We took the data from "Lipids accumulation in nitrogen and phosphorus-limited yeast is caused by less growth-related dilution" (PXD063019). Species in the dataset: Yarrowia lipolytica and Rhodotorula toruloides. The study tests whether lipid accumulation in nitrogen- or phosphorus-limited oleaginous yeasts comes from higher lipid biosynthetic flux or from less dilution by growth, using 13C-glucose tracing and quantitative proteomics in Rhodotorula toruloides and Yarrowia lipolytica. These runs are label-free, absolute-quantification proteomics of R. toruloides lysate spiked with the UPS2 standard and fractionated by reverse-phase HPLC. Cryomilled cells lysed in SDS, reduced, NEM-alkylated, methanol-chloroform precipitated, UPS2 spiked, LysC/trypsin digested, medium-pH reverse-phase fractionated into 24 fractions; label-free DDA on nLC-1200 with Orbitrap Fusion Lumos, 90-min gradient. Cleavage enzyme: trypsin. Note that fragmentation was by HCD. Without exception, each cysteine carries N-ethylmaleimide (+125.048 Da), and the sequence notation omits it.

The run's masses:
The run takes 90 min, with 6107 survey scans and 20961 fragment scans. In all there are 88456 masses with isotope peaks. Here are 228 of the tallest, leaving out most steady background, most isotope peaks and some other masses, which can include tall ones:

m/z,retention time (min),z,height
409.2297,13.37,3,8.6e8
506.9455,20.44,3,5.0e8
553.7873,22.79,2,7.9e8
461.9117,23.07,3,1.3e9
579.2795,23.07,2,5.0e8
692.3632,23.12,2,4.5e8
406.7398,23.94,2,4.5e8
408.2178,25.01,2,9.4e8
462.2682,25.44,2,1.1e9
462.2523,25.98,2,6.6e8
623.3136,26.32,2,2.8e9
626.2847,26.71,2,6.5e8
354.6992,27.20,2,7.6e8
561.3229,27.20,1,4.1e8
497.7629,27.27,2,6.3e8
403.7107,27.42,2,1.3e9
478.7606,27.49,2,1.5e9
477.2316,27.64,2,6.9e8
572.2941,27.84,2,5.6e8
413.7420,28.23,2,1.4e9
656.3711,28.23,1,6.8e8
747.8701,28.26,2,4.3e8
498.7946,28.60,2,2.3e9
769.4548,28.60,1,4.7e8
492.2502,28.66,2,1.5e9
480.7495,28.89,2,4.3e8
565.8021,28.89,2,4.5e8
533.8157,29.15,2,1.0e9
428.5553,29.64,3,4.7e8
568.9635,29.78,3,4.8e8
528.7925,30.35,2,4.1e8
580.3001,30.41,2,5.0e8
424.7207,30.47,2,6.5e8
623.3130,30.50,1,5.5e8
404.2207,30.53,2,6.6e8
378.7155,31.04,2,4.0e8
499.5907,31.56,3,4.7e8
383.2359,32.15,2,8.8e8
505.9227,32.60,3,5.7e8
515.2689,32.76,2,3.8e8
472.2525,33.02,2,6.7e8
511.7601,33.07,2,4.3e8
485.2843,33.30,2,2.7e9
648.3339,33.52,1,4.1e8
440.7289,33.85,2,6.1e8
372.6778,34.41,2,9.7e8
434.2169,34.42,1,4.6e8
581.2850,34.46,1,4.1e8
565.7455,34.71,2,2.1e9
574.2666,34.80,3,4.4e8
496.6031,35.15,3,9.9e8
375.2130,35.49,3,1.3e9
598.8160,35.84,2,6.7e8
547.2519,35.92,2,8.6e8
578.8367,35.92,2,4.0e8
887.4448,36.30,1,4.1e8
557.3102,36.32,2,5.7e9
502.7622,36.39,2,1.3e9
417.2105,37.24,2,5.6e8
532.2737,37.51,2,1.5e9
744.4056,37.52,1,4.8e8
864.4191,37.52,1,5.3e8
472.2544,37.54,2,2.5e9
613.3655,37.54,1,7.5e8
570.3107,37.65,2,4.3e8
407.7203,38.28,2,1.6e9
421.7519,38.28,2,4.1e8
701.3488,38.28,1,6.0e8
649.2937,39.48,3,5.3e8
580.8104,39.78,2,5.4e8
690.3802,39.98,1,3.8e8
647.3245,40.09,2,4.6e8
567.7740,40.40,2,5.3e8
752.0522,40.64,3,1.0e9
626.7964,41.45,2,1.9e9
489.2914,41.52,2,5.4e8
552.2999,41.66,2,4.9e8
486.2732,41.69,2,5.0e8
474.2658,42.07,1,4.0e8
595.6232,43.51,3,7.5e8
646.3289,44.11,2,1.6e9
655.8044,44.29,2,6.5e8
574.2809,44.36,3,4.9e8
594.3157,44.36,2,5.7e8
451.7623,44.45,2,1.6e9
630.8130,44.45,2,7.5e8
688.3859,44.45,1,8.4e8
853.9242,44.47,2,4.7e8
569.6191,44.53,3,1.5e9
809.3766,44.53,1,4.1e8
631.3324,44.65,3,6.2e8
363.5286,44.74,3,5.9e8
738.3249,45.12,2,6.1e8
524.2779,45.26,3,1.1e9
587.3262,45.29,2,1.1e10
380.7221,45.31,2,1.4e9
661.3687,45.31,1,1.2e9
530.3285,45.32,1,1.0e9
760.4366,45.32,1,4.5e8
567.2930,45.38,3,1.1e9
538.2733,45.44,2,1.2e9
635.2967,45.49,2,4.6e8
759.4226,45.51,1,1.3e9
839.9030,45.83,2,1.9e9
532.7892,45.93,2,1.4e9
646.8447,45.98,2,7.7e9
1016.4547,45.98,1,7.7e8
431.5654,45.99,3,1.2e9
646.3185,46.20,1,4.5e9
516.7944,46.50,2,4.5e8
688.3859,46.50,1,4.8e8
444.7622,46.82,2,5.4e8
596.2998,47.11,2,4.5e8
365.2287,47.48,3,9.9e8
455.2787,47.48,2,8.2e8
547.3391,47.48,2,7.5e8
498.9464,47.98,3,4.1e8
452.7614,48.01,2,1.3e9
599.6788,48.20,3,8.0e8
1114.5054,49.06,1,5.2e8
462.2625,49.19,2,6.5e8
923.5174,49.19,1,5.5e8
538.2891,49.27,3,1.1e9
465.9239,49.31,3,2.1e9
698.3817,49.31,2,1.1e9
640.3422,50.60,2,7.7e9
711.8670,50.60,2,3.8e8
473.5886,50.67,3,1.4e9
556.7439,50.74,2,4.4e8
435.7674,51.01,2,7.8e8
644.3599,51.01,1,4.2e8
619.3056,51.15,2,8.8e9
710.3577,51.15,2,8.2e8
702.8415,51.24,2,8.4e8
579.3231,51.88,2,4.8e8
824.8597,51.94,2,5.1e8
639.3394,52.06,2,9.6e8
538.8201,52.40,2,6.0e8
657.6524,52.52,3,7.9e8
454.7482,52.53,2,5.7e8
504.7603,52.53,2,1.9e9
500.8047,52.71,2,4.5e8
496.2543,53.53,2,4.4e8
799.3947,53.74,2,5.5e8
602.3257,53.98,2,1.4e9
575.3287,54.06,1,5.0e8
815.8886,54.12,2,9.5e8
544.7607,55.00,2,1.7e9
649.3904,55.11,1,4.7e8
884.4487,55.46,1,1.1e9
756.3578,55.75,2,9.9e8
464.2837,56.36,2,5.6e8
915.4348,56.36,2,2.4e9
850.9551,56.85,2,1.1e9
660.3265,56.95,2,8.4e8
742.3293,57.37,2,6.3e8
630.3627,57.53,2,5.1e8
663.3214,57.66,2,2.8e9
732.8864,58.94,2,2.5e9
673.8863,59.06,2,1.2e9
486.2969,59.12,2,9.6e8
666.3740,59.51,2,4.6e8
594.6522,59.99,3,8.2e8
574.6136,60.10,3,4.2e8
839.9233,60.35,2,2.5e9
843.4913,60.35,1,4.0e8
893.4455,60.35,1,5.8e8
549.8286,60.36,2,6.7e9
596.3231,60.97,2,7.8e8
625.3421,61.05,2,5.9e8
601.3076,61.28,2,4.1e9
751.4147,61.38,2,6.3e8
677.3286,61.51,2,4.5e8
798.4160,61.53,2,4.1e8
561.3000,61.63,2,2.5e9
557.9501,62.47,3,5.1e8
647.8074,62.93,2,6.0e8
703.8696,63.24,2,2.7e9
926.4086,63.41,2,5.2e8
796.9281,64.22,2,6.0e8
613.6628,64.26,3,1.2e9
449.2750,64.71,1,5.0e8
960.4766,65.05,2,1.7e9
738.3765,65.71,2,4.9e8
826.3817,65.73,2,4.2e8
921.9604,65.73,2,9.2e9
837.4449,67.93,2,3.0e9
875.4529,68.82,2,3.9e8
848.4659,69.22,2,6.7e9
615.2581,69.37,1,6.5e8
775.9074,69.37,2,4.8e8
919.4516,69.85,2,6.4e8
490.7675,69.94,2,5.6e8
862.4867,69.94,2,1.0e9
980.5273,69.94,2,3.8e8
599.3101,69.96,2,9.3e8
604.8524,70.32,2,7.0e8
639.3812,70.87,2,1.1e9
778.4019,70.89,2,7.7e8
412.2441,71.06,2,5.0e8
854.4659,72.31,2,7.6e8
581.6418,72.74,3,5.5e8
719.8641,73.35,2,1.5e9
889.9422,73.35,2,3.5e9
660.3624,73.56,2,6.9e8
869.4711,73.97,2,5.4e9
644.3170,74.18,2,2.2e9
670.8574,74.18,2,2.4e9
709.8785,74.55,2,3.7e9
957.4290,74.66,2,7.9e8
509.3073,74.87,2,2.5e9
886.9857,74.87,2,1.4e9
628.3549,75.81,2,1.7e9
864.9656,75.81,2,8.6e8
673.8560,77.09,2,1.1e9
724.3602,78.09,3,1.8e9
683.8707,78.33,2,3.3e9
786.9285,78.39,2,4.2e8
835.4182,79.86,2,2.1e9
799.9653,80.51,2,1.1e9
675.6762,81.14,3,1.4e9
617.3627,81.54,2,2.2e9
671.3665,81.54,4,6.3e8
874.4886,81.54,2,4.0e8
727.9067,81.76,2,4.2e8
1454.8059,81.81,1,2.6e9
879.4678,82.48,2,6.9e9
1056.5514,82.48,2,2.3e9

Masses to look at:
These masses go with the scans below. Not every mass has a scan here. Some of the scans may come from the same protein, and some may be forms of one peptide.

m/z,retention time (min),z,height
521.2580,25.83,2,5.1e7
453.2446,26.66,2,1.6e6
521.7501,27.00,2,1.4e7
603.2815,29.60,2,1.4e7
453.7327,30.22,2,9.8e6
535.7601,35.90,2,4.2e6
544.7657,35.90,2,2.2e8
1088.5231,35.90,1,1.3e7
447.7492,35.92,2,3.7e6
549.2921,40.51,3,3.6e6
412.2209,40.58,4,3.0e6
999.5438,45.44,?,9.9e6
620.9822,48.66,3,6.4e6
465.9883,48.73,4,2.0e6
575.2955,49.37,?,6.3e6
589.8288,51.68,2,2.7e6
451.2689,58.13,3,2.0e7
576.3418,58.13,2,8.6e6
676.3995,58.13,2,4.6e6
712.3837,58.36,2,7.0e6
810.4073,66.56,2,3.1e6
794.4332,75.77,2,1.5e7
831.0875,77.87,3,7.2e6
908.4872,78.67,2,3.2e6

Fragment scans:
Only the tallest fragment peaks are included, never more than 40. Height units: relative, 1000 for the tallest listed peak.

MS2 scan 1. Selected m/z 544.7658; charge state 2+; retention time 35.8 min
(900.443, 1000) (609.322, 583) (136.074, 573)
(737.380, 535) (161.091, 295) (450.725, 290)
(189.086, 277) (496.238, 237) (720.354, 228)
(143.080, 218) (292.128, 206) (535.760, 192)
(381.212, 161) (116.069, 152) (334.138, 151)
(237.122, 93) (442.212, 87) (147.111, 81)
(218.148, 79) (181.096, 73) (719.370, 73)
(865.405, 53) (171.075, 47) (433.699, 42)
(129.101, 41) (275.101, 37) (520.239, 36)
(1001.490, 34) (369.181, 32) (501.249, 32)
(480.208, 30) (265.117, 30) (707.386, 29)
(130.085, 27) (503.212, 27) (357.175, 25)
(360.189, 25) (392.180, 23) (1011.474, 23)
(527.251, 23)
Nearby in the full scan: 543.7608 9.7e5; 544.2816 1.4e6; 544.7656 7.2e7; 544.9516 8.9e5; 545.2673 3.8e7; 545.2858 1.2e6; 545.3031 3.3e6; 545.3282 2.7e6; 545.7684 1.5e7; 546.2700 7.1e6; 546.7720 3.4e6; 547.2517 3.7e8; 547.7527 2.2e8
Top candidate: STYQLDYAK, 99%
Source protein: F-actin-capping protein subunit alpha (AAT19DRAFT_10760, A0A2S9ZY01)
Peaks accounted for: 147.111 y1; 218.148 y2; 381.212 y3; 496.238 y4; 609.322 y5; 737.380 y6; 900.443 y7; 450.725 y7++; 1001.490 y8; 501.249 y8++; 189.086 b2; 480.208 b4; 129.101 y1-H2O; 130.085 y1-NH3; 719.370 y6-H2O; 720.354 y6-NH3; 360.189 y6-H2O++; 442.212 y7-NH3++; 171.075 b2-H2O; 334.138 b3-H2O; 161.091 a2; 535.760 precursor-H2O++; 237.122 int TY-CO; 265.117 int TY; 292.128 int YQ; 357.175 int QLD; 392.180 int LDY; 520.239 int YQLD; 136.074 Y immonium

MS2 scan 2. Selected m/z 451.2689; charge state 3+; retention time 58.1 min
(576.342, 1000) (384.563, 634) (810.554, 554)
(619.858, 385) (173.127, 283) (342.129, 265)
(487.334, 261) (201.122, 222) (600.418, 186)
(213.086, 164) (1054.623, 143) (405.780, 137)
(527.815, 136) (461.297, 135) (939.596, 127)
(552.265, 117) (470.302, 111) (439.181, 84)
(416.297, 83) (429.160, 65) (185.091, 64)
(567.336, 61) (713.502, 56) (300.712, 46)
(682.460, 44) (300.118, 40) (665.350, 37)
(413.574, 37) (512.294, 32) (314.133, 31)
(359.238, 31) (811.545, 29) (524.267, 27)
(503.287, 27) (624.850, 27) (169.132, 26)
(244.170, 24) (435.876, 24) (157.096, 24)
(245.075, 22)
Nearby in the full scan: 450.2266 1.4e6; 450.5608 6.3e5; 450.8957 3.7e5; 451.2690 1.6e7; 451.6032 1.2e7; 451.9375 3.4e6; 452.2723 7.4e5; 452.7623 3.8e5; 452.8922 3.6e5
Top candidate: ISPDEPLLALRK, 99%
Source protein: BY PROTMAP: gi|647400099|emb|CDR45208.1| RHTO0S10e06766g2_1 [Rhodosporidium toruloides] (FGENESH: predicted gene_6.123, A0A0K3CFQ5)
Peaks accounted for: 416.297 y3; 487.334 y4; 244.170 y4++; 600.418 y5; 300.712 y5++; 713.502 y6; 810.554 y7; 405.780 y7++; 939.596 y8; 470.302 y8++; 1054.623 y9; 527.815 y9++; 576.342 y10++; 384.563 y10+++; 619.858 y11++; 413.574 y11+++; 201.122 b2; 461.297 y8-H2O++; 567.336 y10-H2O++; 173.127 a2; 157.096 int SP-CO; 185.091 int SP; 213.086 int PD; 245.075 int DE; 300.118 int SPD; 342.129 int PDE; 429.160 int SPDE; 439.181 int PDEP; 552.265 int PDEPL; 665.350 int PDEPLL

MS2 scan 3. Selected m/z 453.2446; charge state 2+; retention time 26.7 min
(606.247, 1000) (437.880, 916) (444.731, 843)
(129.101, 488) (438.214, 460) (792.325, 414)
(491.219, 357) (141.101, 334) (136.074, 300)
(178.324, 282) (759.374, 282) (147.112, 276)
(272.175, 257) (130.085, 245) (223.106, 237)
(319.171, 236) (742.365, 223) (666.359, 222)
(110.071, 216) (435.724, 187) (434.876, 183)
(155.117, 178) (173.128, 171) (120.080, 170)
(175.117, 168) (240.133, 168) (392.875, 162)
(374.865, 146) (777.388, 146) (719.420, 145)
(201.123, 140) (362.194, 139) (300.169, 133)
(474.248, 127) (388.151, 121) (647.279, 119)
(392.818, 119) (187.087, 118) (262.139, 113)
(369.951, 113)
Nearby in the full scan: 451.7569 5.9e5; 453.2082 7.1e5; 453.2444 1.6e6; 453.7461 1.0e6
Top candidate: no reliable match

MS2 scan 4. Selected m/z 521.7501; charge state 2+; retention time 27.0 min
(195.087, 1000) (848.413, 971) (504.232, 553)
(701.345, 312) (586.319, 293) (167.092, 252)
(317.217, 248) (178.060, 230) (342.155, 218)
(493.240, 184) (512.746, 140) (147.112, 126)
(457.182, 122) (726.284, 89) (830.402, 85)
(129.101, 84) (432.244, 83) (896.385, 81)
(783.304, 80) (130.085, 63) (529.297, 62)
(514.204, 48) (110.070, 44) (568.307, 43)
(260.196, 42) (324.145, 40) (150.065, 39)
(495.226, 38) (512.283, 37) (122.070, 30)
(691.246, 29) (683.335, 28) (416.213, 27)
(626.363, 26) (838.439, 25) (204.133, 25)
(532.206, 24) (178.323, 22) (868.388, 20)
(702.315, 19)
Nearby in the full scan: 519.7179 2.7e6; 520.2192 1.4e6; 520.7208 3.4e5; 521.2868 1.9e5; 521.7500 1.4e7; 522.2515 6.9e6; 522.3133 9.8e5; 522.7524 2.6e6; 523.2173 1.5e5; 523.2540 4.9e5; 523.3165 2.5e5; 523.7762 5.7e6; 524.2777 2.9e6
Top candidate: GHFDGPN[+0.9840]GLK, 99%
Source protein: Succinate--CoA ligase [ADP-forming] subunit beta, mitochondrial (FGENESH: predicted gene_8.240, A0A0K3CFM7)
Peaks accounted for: 147.112 y1; 260.196 y2; 317.217 y3; 432.244 y4; 529.297 y5; 586.319 y6; 701.345 y7; 848.413 y8; 493.240 y9++; 195.087 b2; 342.155 b3; 457.182 b4; 514.204 b5; 726.284 b7; 783.304 b8; 896.385 b9; 129.101 y1-H2O; 130.085 y1-NH3; 683.335 y7-H2O; 830.402 y8-H2O; 324.145 b3-H2O; 167.092 a2; 868.388 a9; 512.746 precursor-H2O++; 110.070 H immonium

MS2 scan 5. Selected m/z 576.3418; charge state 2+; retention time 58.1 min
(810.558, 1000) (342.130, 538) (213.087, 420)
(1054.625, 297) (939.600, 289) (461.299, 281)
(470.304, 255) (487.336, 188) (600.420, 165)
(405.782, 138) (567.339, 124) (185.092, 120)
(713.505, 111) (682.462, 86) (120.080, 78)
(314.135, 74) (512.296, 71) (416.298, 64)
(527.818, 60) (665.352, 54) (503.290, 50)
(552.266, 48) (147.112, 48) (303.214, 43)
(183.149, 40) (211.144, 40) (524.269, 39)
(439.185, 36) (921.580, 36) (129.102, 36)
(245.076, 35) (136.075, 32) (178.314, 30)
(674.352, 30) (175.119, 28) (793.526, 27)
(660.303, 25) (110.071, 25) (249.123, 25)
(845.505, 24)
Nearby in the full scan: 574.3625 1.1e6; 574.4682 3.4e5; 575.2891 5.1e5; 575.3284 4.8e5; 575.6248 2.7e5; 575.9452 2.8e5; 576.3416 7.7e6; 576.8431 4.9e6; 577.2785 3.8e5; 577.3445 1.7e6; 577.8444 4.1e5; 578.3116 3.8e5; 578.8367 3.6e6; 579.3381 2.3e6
Compared with scan 2, this peptide measures about 200.12 Da lighter. The two peak together, so the shorter may have broken off the longer in the ion source. Recurring here: scan 2's y5, y6, y7, y7++, y8, y8++, y9 and y9++.
Top candidate: PDEPLLALRK, 99%
Source protein: BY PROTMAP: gi|647400099|emb|CDR45208.1| RHTO0S10e06766g2_1 [Rhodosporidium toruloides] (FGENESH: predicted gene_6.123, A0A0K3CFQ5)
Peaks accounted for: 147.112 y1; 303.214 y2; 416.298 y3; 487.336 y4; 600.420 y5; 713.505 y6; 810.558 y7; 405.782 y7++; 939.600 y8; 470.304 y8++; 1054.625 y9; 527.818 y9++; 213.087 b2; 342.130 b3; 439.185 b4; 552.266 b5; 665.352 b6; 503.290 b9++; 129.102 y1-H2O; 793.526 y7-NH3; 461.299 y8-H2O++; 185.092 a2; 314.135 a3; 524.269 a5; 567.339 precursor-H2O++; 183.149 int PL-CO; 211.144 int PL; 245.076 int DE

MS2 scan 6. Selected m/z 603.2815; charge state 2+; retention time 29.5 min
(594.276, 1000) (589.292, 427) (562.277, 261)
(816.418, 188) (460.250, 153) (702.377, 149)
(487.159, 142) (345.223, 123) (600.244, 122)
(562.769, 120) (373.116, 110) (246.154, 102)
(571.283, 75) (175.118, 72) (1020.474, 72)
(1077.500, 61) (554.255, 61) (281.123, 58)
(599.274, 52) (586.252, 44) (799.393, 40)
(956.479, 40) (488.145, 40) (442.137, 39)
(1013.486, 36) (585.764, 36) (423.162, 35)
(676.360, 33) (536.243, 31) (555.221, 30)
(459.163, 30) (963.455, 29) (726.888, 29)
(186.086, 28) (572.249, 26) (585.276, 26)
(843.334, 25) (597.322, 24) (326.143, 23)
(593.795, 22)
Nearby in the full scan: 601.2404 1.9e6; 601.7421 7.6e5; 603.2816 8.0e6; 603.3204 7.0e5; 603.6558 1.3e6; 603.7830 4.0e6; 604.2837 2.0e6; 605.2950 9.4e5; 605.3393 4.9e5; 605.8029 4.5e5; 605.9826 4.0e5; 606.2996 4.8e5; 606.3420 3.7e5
Top candidate: QGGM[+15.9949]NIEDVAR, 99%
Source protein: Succinate--CoA ligase [ADP-forming] subunit beta, mitochondrial (FGENESH: predicted gene_8.240, A0A0K3CFM7)
Peaks accounted for: 175.118 y1; 246.154 y2; 345.223 y3; 460.250 y4; 589.292 y5; 702.377 y6; 816.418 y7; 963.455 y8; 1020.474 y9; 1077.500 y10; 186.086 b2; 571.283 y5-H2O; 799.393 y7-NH3; 956.479 y9-CH4SO; 326.143 b4-CH4SO; 373.116 b4-NH3; 487.159 b5-NH3; 600.244 b6-NH3; 843.334 b8-H2O; 594.276 precursor-H2O++

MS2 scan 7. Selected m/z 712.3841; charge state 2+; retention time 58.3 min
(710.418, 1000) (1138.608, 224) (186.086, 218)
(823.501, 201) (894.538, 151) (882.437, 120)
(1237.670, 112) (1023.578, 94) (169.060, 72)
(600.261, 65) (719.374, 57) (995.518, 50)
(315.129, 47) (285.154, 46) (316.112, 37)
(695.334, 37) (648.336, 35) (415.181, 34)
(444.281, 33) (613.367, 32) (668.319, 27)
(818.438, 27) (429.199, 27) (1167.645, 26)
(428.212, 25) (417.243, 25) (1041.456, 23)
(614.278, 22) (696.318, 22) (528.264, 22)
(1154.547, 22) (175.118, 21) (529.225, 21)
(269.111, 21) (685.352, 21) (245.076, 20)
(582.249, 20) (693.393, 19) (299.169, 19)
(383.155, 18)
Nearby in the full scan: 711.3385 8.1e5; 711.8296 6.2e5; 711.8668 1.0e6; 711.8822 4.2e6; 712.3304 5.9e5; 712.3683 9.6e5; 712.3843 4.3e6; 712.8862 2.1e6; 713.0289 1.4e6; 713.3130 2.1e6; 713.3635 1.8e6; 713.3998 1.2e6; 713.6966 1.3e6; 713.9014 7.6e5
Top candidate: GQVDEALPPVIER picked at isotope +1, 99%
Source protein: Nonsense-mediated mRNA decay protein (Rt10032_c02g0863, A0A511KA65)
Peaks accounted for: 175.118 y1; 417.243 y3; 613.367 y5; 710.418 y6; 823.501 y7; 894.538 y8; 1023.578 y9; 1138.608 y10; 1237.670 y11; 186.086 b2; 285.154 b3; 529.225 b5; 600.261 b6; 693.393 y6-NH3; 169.060 b2-NH3; 383.155 b4-NH3; 582.249 b6-H2O; 695.334 b7-H2O; 696.318 b7-NH3; 245.076 int DE; 316.112 int DEA; 415.181 int VDEA; 429.199 int DEAL

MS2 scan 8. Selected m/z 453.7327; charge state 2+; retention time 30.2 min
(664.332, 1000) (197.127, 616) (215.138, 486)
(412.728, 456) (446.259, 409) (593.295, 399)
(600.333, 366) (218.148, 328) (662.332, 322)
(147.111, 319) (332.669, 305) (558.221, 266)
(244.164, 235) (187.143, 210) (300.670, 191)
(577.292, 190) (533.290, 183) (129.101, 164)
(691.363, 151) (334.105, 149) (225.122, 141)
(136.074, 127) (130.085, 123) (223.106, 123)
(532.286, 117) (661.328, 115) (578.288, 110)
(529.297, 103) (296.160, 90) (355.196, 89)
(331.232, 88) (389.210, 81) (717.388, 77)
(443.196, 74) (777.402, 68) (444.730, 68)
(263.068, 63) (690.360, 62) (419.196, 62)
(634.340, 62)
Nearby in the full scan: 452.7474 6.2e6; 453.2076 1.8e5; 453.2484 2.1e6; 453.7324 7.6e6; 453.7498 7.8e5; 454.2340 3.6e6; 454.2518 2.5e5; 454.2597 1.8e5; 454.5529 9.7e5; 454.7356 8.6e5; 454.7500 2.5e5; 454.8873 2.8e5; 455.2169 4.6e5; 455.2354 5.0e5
Top candidate: ELAM[+15.9949]DIAK, 99%
Source protein: Succinate--CoA ligase [ADP-forming] subunit beta, mitochondrial (FGENESH: predicted gene_8.240, A0A0K3CFM7)
Peaks accounted for: 147.111 y1; 218.148 y2; 331.232 y3; 446.259 y4; 593.295 y5; 664.332 y6; 332.669 y6++; 389.210 y7++; 129.101 y1-H2O; 130.085 y1-NH3; 529.297 y5-CH4SO; 600.333 y6-CH4SO; 300.670 y6-CH4SO++; 225.122 b2-H2O; 296.160 b3-H2O; 443.196 b4-H2O; 558.221 b5-H2O; 215.138 a2; 444.730 precursor-H2O++; 263.068 int M[+15.9949]D; 334.105 int AM[+15.9949]D

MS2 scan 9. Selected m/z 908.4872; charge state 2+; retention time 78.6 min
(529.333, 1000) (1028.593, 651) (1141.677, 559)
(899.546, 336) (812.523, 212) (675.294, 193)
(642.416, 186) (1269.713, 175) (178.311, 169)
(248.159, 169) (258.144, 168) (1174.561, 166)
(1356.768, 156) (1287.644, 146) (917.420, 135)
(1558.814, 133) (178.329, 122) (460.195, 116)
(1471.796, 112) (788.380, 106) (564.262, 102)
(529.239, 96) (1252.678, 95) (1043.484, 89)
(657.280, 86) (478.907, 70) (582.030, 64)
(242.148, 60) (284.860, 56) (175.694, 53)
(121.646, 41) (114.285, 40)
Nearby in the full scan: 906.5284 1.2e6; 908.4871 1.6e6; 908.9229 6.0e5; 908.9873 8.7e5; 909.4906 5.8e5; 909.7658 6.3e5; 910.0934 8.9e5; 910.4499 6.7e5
Top candidate: SGLSDSQIESGLLPALTK, 99%
Source protein: F-actin-capping protein subunit alpha (AAT19DRAFT_10760, A0A2S9ZY01)
Peaks accounted for: 248.159 y2; 529.333 y5; 642.416 y6; 812.523 y8; 899.546 y9; 1028.593 y10; 1141.677 y11; 1356.768 y13; 1471.796 y14; 1558.814 y15; 258.144 b3; 460.195 b5; 675.294 b7; 788.380 b8; 917.420 b9; 1174.561 b12; 1287.644 b13; 657.280 b7-H2O; 242.148 int QI

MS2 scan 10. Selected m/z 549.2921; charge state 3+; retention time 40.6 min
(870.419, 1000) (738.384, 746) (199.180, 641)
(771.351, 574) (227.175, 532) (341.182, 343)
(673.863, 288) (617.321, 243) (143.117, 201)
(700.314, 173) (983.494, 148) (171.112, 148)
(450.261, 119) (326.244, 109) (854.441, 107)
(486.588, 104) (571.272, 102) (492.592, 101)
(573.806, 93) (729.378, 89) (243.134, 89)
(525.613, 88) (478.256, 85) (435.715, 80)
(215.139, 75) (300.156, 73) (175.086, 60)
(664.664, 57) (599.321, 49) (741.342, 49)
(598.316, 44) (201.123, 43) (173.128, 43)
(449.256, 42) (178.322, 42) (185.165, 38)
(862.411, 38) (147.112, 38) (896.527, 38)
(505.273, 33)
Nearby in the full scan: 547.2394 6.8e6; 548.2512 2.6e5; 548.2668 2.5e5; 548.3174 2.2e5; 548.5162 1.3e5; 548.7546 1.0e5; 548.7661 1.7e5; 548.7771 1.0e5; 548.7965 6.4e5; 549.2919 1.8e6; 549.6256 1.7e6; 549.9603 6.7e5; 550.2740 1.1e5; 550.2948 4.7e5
Top candidate: AVELSHSLVESYRR, 90%
Source protein: Nonsense-mediated mRNA decay protein (Rt10032_c02g0863, A0A511KA65)
Peaks accounted for: 505.273 y8++; 573.806 y9++; 617.321 y10++; 673.863 y11++; 738.384 y12++; 492.592 y12+++; 525.613 y13+++; 171.112 b2; 300.156 b3; 729.378 y12-H2O++; 143.117 a2

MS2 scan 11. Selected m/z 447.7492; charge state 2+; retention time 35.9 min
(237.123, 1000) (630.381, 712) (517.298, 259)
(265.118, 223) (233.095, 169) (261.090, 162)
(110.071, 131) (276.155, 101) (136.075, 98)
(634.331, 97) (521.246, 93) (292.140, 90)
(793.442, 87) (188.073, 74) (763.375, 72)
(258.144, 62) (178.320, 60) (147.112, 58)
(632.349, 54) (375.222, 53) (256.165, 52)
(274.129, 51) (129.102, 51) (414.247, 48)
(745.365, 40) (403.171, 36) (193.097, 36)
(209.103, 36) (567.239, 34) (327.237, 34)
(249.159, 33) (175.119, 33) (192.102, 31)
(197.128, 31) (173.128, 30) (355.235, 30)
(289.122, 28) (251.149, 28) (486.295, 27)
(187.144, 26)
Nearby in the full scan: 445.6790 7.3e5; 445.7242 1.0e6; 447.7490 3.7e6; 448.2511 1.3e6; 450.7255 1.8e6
Top candidate: TYLAAVEK, 99%
Source protein: Nonsense-mediated mRNA decay protein (Rt10032_c02g0863, A0A511KA65)
Peaks accounted for: 147.112 y1; 276.155 y2; 375.222 y3; 517.298 y5; 630.381 y6; 793.442 y7; 265.118 b2; 129.102 y1-H2O; 258.144 y2-H2O; 237.123 a2; 256.165 int LAA; 355.235 int LAAV; 136.075 Y immonium

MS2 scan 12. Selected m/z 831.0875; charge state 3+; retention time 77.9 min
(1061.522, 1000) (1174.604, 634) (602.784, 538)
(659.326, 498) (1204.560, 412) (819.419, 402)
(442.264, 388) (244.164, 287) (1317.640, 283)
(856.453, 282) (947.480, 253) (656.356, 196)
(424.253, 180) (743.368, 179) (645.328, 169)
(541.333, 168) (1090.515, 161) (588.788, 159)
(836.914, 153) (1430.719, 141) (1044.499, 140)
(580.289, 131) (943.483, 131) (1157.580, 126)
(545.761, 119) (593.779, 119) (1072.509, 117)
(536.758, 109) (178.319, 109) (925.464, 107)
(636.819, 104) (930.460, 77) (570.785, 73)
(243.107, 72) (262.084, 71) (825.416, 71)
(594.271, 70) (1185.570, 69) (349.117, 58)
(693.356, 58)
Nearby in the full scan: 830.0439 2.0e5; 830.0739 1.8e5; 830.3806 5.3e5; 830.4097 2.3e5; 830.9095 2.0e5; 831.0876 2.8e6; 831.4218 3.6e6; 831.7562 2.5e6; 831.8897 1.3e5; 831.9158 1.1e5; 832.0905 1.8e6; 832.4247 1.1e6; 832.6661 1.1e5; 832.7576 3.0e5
Top candidate: LSIHEYLSM[+15.9949]NLLNQYDVPTPK, 99%
Source protein: Succinate--CoA ligase [ADP-forming] subunit beta, mitochondrial (FGENESH: predicted gene_8.240, A0A0K3CFM7)
Peaks accounted for: 244.164 y2; 442.264 y4; 541.333 y5; 656.356 y6; 819.419 y7; 947.480 y8; 1061.522 y9; 1174.604 y10; 743.368 b6; 856.453 b7; 943.483 b8; 1090.515 b9; 545.761 b9++; 1204.560 b10; 602.784 b10++; 1317.640 b11; 659.326 b11++; 1430.719 b12; 836.914 b14++; 424.253 y4-H2O; 930.460 y8-NH3; 1044.499 y9-NH3; 1157.580 y10-NH3; 925.464 b8-H2O; 1072.509 b9-H2O; 536.758 b9-H2O++; 593.779 b10-H2O++; 594.271 b10-NH3++; 825.416 precursor-NH3+++; 243.107 int NQ; 262.084 int M[+15.9949]N; 349.117 int SM[+15.9949]N

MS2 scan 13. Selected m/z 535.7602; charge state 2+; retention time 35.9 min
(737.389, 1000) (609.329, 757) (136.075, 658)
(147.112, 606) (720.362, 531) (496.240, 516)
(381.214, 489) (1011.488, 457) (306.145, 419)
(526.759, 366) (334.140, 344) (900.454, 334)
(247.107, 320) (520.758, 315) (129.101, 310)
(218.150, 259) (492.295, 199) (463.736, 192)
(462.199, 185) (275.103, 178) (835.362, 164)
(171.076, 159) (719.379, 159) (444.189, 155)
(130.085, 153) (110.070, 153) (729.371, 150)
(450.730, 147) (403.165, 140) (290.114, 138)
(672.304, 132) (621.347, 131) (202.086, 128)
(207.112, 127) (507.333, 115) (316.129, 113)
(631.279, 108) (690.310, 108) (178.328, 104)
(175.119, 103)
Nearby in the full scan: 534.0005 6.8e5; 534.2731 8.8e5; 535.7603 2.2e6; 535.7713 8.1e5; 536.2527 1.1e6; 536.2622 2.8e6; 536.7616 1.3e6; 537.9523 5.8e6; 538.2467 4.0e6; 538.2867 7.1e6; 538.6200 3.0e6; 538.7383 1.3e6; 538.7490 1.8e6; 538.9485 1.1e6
Compared with scan 1, the neutral mass is about 18.01 Da lighter. The peaks in common include scan 1's y1, y2, y3, y4, y5, y6, y7 and y7++. Shifted by that mass: scan 1's b2 to 171.076, b4 to 462.199.
Top candidate: ST[-18.0106]YQLDYAK, 55% / S[-18.0106]TYQLDYAK, 35%
The peaks do not settle the modification site.
Source protein: F-actin-capping protein subunit alpha (AAT19DRAFT_10760, A0A2S9ZY01)
Peaks accounted for (top candidate): 147.112 y1; 218.150 y2; 381.214 y3; 496.240 y4; 609.329 y5; 737.389 y6; 900.454 y7; 450.730 y7++; 171.076 b2; 334.140 b3; 462.199 b4; 690.310 b6; 129.101 y1-H2O; 130.085 y1-NH3; 719.379 y6-H2O; 720.362 y6-NH3; 316.129 b3-H2O; 444.189 b4-H2O; 672.304 b6-H2O; 835.362 b7-H2O; 306.145 a3; 526.759 precursor-H2O++; 247.107 int T[-18.0106]Y; 136.075 Y immonium

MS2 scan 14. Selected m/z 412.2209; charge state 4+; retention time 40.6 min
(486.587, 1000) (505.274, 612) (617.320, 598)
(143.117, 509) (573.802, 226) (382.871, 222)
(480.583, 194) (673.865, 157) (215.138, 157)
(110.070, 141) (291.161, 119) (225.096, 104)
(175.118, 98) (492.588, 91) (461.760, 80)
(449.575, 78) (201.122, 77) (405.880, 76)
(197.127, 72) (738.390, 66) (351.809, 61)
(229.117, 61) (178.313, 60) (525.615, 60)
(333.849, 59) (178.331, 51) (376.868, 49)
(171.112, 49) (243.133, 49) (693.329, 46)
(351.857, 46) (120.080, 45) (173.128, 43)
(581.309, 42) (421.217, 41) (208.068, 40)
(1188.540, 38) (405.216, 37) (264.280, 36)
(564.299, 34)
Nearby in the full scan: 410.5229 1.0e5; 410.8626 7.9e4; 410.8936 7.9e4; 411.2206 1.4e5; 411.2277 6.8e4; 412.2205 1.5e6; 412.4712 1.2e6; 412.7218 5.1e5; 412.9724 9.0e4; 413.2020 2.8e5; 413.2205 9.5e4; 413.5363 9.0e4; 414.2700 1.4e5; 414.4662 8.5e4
The same neutral mass as scan 10, at another charge and at about the same time. Recurring here: scan 10's b2, y8++, y9++, y10++, y11++, y12++, y12+++ and y13+++.
Top candidate: AVELSHSLVESYRR, 99%
Source protein: Nonsense-mediated mRNA decay protein (Rt10032_c02g0863, A0A511KA65)
Peaks accounted for: 175.118 y1; 581.309 y4; 291.161 y4++; 405.216 y6++; 461.760 y7++; 505.274 y8++; 573.802 y9++; 382.871 y9+++; 617.320 y10++; 673.865 y11++; 449.575 y11+++; 738.390 y12++; 492.588 y12+++; 525.615 y13+++; 171.112 b2; 693.329 y5-NH3; 143.117 a2; 173.128 int LS-CO; 201.122 int LS; 215.138 int EL-CO; 225.096 int SH; 229.117 int VE; 243.133 int EL; 110.070 H immonium

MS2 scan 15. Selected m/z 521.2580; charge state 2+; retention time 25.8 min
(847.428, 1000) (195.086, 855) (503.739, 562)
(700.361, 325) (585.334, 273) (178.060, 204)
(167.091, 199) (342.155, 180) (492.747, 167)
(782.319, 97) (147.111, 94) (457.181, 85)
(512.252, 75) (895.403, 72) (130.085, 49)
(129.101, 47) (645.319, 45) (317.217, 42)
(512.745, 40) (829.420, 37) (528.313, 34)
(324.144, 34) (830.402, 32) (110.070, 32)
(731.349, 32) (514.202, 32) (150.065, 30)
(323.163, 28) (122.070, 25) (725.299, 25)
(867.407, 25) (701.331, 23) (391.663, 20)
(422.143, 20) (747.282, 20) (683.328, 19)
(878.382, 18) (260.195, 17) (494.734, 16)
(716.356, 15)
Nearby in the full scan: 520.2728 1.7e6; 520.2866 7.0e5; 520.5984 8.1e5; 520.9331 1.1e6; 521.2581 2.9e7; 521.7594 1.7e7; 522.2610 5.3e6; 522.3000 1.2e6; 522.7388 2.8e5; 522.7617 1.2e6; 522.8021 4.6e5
Relative to scan 4, the neutral mass is about 0.98 Da lighter. Recurring here: that scan's b2, b3, b4, b5, y1, y2 and y3. Shifted by that mass: that scan's b7 to 725.299, b8 to 782.319, b9 to 895.403, y5 to 528.313, y6 to 585.334.
Top candidate: GHFDGPNGLK, 99%
Source protein: Succinate--CoA ligase [ADP-forming] subunit beta, mitochondrial (FGENESH: predicted gene_8.240, A0A0K3CFM7)
Peaks accounted for: 147.111 y1; 260.195 y2; 317.217 y3; 528.313 y5; 585.334 y6; 700.361 y7; 847.428 y8; 492.747 y9++; 195.086 b2; 342.155 b3; 457.181 b4; 514.202 b5; 725.299 b7; 782.319 b8; 391.663 b8++; 895.403 b9; 129.101 y1-H2O; 130.085 y1-NH3; 683.328 y7-NH3; 829.420 y8-H2O; 830.402 y8-NH3; 324.144 b3-H2O; 878.382 b9-NH3; 167.091 a2; 867.407 a9; 512.252 precursor-H2O++; 512.745 precursor-NH3++; 110.070 H immonium

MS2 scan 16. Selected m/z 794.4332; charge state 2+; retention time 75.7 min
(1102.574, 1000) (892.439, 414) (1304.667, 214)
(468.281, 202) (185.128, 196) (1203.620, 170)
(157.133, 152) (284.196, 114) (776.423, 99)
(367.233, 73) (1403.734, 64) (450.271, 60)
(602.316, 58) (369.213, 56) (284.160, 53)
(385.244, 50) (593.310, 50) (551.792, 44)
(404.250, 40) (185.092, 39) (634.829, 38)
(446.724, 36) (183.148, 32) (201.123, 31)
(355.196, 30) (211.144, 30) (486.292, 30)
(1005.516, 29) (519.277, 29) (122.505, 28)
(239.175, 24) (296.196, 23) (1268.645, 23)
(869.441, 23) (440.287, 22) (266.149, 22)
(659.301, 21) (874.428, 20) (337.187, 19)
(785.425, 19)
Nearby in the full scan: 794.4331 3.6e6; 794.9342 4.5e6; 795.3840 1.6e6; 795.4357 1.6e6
Top candidate: AIVTTPIPFEDGLSK, 99%
Source protein: Succinate--CoA ligase [ADP-forming] subunit beta, mitochondrial (FGENESH: predicted gene_8.240, A0A0K3CFM7)
Peaks accounted for: 404.250 y4; 519.277 y5; 892.439 y8; 446.724 y8++; 1005.516 y9; 1102.574 y10; 551.792 y10++; 1203.620 y11; 602.316 y11++; 1304.667 y12; 1403.734 y13; 185.128 b2; 284.196 b3; 385.244 b4; 486.292 b5; 874.428 y8-H2O; 593.310 y11-H2O++; 367.233 b4-H2O; 468.281 b5-H2O; 157.133 a2; 785.425 precursor-H2O++; 183.148 int PI-CO; 201.123 int VT; 211.144 int PI; 659.301 int PFEDGL

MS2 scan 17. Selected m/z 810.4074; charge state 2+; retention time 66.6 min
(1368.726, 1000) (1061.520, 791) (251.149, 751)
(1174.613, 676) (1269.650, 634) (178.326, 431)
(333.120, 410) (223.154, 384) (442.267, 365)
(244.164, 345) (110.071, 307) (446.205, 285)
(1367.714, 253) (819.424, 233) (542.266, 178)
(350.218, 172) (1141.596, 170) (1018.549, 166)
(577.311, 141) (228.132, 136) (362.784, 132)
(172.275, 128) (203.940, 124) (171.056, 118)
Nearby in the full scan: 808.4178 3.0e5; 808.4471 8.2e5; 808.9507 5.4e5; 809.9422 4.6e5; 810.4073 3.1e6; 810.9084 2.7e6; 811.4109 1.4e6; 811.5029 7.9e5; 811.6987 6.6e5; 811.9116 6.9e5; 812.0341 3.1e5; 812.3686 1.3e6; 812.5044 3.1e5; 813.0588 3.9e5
Relative to scan 12, the neutral mass is about 871.44 Da lighter. Recurring here: scan 12's y2, y4, y7, y9 and y10. Moved by the same mass: scan 12's b10 to 333.120 (b3 here), b11 to 446.205 (b4 here).
Top candidate: SMNLLNQYDVPTPK, 90%
Source protein: Succinate--CoA ligase [ADP-forming] subunit beta, mitochondrial (FGENESH: predicted gene_8.240, A0A0K3CFM7)
Peaks accounted for: 244.164 y2; 442.267 y4; 819.424 y7; 1061.520 y9; 1174.613 y10; 333.120 b3; 446.205 b4; 542.266 b5-NH3

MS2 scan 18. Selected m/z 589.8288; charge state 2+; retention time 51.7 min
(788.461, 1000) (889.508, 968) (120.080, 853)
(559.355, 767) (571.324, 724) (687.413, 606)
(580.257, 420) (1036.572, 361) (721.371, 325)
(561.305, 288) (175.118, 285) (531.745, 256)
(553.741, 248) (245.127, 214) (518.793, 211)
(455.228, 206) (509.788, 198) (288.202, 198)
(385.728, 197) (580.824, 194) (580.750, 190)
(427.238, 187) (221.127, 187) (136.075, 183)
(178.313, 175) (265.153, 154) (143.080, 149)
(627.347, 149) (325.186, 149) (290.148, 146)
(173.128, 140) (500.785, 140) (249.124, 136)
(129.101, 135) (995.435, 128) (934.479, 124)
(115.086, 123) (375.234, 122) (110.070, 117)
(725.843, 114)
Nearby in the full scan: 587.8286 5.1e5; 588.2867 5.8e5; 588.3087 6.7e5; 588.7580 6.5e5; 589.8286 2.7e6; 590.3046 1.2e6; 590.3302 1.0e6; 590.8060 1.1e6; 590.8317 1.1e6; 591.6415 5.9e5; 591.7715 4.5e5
Top candidate: AAFTTQGTLLR, 99%
Source protein: Nonsense-mediated mRNA decay protein (Rt10032_c02g0863, A0A511KA65)
Peaks accounted for: 175.118 y1; 288.202 y2; 559.355 y5; 687.413 y6; 788.461 y7; 889.508 y8; 1036.572 y9; 518.793 y9++; 143.080 b2; 290.148 b3; 385.728 y7-H2O++; 509.788 y9-H2O++; 115.086 a2; 580.824 precursor-H2O++; 221.127 int FT-CO; 249.124 int FT; 120.080 F immonium

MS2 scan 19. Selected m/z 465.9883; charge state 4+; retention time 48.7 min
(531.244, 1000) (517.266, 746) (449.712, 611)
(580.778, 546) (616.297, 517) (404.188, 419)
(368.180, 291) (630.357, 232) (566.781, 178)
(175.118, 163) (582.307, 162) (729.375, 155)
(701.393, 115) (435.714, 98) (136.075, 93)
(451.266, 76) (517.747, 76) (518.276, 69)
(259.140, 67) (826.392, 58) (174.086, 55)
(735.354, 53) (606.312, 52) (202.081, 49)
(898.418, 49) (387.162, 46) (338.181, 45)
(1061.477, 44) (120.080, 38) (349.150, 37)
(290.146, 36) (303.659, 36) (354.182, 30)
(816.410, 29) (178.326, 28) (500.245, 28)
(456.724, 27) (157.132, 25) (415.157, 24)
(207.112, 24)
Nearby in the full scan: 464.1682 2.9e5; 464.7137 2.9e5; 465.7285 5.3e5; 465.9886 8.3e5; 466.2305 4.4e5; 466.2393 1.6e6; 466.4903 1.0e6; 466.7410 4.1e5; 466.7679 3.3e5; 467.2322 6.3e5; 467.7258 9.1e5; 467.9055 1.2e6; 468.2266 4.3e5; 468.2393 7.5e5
Top candidate: RNPTHEYYVAILNDR, 99%
Source protein: Succinate--CoA ligase [ADP-forming] subunit beta, mitochondrial (FGENESH: predicted gene_8.240, A0A0K3CFM7)
Peaks accounted for: 175.118 y1; 290.146 y2; 404.188 y3; 259.140 y4++; 630.357 y5; 701.393 y6; 606.312 b5; 303.659 b5++; 735.354 b6; 368.180 b6++; 898.418 b7; 449.712 b7++; 1061.477 b8; 531.244 b8++; 580.778 b9++; 616.297 b10++; 729.375 b12++; 387.162 y3-NH3; 500.245 y4-NH3; 136.075 Y immonium

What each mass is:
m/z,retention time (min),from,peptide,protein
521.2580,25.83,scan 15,GHFDGPNGLK,"Succinate--CoA ligase [ADP-forming] subunit beta, mitochondrial (A0A0K3CFM7)"
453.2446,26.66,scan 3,unassigned,-
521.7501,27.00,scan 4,GHFDGPN[+0.9840]GLK,"Succinate--CoA ligase [ADP-forming] subunit beta, mitochondrial (A0A0K3CFM7)"
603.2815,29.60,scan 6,QGGM[+15.9949]NIEDVAR,"Succinate--CoA ligase [ADP-forming] subunit beta, mitochondrial (A0A0K3CFM7)"
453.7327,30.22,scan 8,ELAM[+15.9949]DIAK,"Succinate--CoA ligase [ADP-forming] subunit beta, mitochondrial (A0A0K3CFM7)"
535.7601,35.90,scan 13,ST[-18.0106]YQLDYAK (site uncertain),F-actin-capping protein subunit alpha (A0A2S9ZY01)
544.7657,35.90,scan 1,STYQLDYAK,F-actin-capping protein subunit alpha (A0A2S9ZY01)
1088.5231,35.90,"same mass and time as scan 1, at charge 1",STYQLDYAK,F-actin-capping protein subunit alpha (A0A2S9ZY01)
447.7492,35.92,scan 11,TYLAAVEK,Nonsense-mediated mRNA decay protein (A0A511KA65)
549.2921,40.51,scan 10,AVELSHSLVESYRR,Nonsense-mediated mRNA decay protein (A0A511KA65)
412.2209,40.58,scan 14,AVELSHSLVESYRR,Nonsense-mediated mRNA decay protein (A0A511KA65)
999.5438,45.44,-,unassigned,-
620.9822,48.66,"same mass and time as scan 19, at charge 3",RNPTHEYYVAILNDR,"Succinate--CoA ligase [ADP-forming] subunit beta, mitochondrial (A0A0K3CFM7)"
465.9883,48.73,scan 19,RNPTHEYYVAILNDR,"Succinate--CoA ligase [ADP-forming] subunit beta, mitochondrial (A0A0K3CFM7)"
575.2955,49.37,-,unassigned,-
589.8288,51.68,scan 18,AAFTTQGTLLR,Nonsense-mediated mRNA decay protein (A0A511KA65)
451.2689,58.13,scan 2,ISPDEPLLALRK,BY PROTMAP: gi|647400099|emb|CDR45208.1| RHTO0S10e06766g2_1 [Rhodosporidium toruloides] (A0A0K3CFQ5)
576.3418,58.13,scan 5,PDEPLLALRK,BY PROTMAP: gi|647400099|emb|CDR45208.1| RHTO0S10e06766g2_1 [Rhodosporidium toruloides] (A0A0K3CFQ5)
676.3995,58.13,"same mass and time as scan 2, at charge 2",ISPDEPLLALRK,BY PROTMAP: gi|647400099|emb|CDR45208.1| RHTO0S10e06766g2_1 [Rhodosporidium toruloides] (A0A0K3CFQ5)
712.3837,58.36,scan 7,GQVDEALPPVIER picked at isotope +1,Nonsense-mediated mRNA decay protein (A0A511KA65)
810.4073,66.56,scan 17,SMNLLNQYDVPTPK,"Succinate--CoA ligase [ADP-forming] subunit beta, mitochondrial (A0A0K3CFM7)"
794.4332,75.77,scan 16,AIVTTPIPFEDGLSK,"Succinate--CoA ligase [ADP-forming] subunit beta, mitochondrial (A0A0K3CFM7)"
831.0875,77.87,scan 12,LSIHEYLSM[+15.9949]NLLNQYDVPTPK,"Succinate--CoA ligase [ADP-forming] subunit beta, mitochondrial (A0A0K3CFM7)"
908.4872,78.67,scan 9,SGLSDSQIESGLLPALTK,F-actin-capping protein subunit alpha (A0A2S9ZY01)

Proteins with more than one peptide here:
- Scans 1, 9 and 13: 2 peptides of F-actin-capping protein subunit alpha (AAT19DRAFT_10760, A0A2S9ZY01). These scans cover residues 120-137 and 396-404 of its 504 residues.
- Scans 2 and 5: 2 peptides of BY PROTMAP: gi|647400099|emb|CDR45208.1| RHTO0S10e06766g2_1 [Rhodosporidium toruloides] (FGENESH: predicted gene_6.123, A0A0K3CFQ5). These scans cover residues 104-115 of its 205 residues.
- Scans 4, 6, 8, 12, 15, 16, 17 and 19: 7 peptides of Succinate--CoA ligase [ADP-forming] subunit beta, mitochondrial (FGENESH: predicted gene_8.240, A0A0K3CFM7). These scans cover residues 26-46, 82-91, 136-150, 162-172 and 177-199 of its 420 residues.
- Scans 7, 10, 11, 14 and 18: 4 peptides of Nonsense-mediated mRNA decay protein (Rt10032_c02g0863, A0A511KA65). These scans cover residues 217-227, 333-340, 613-626 and 799-811 of its 1078 residues.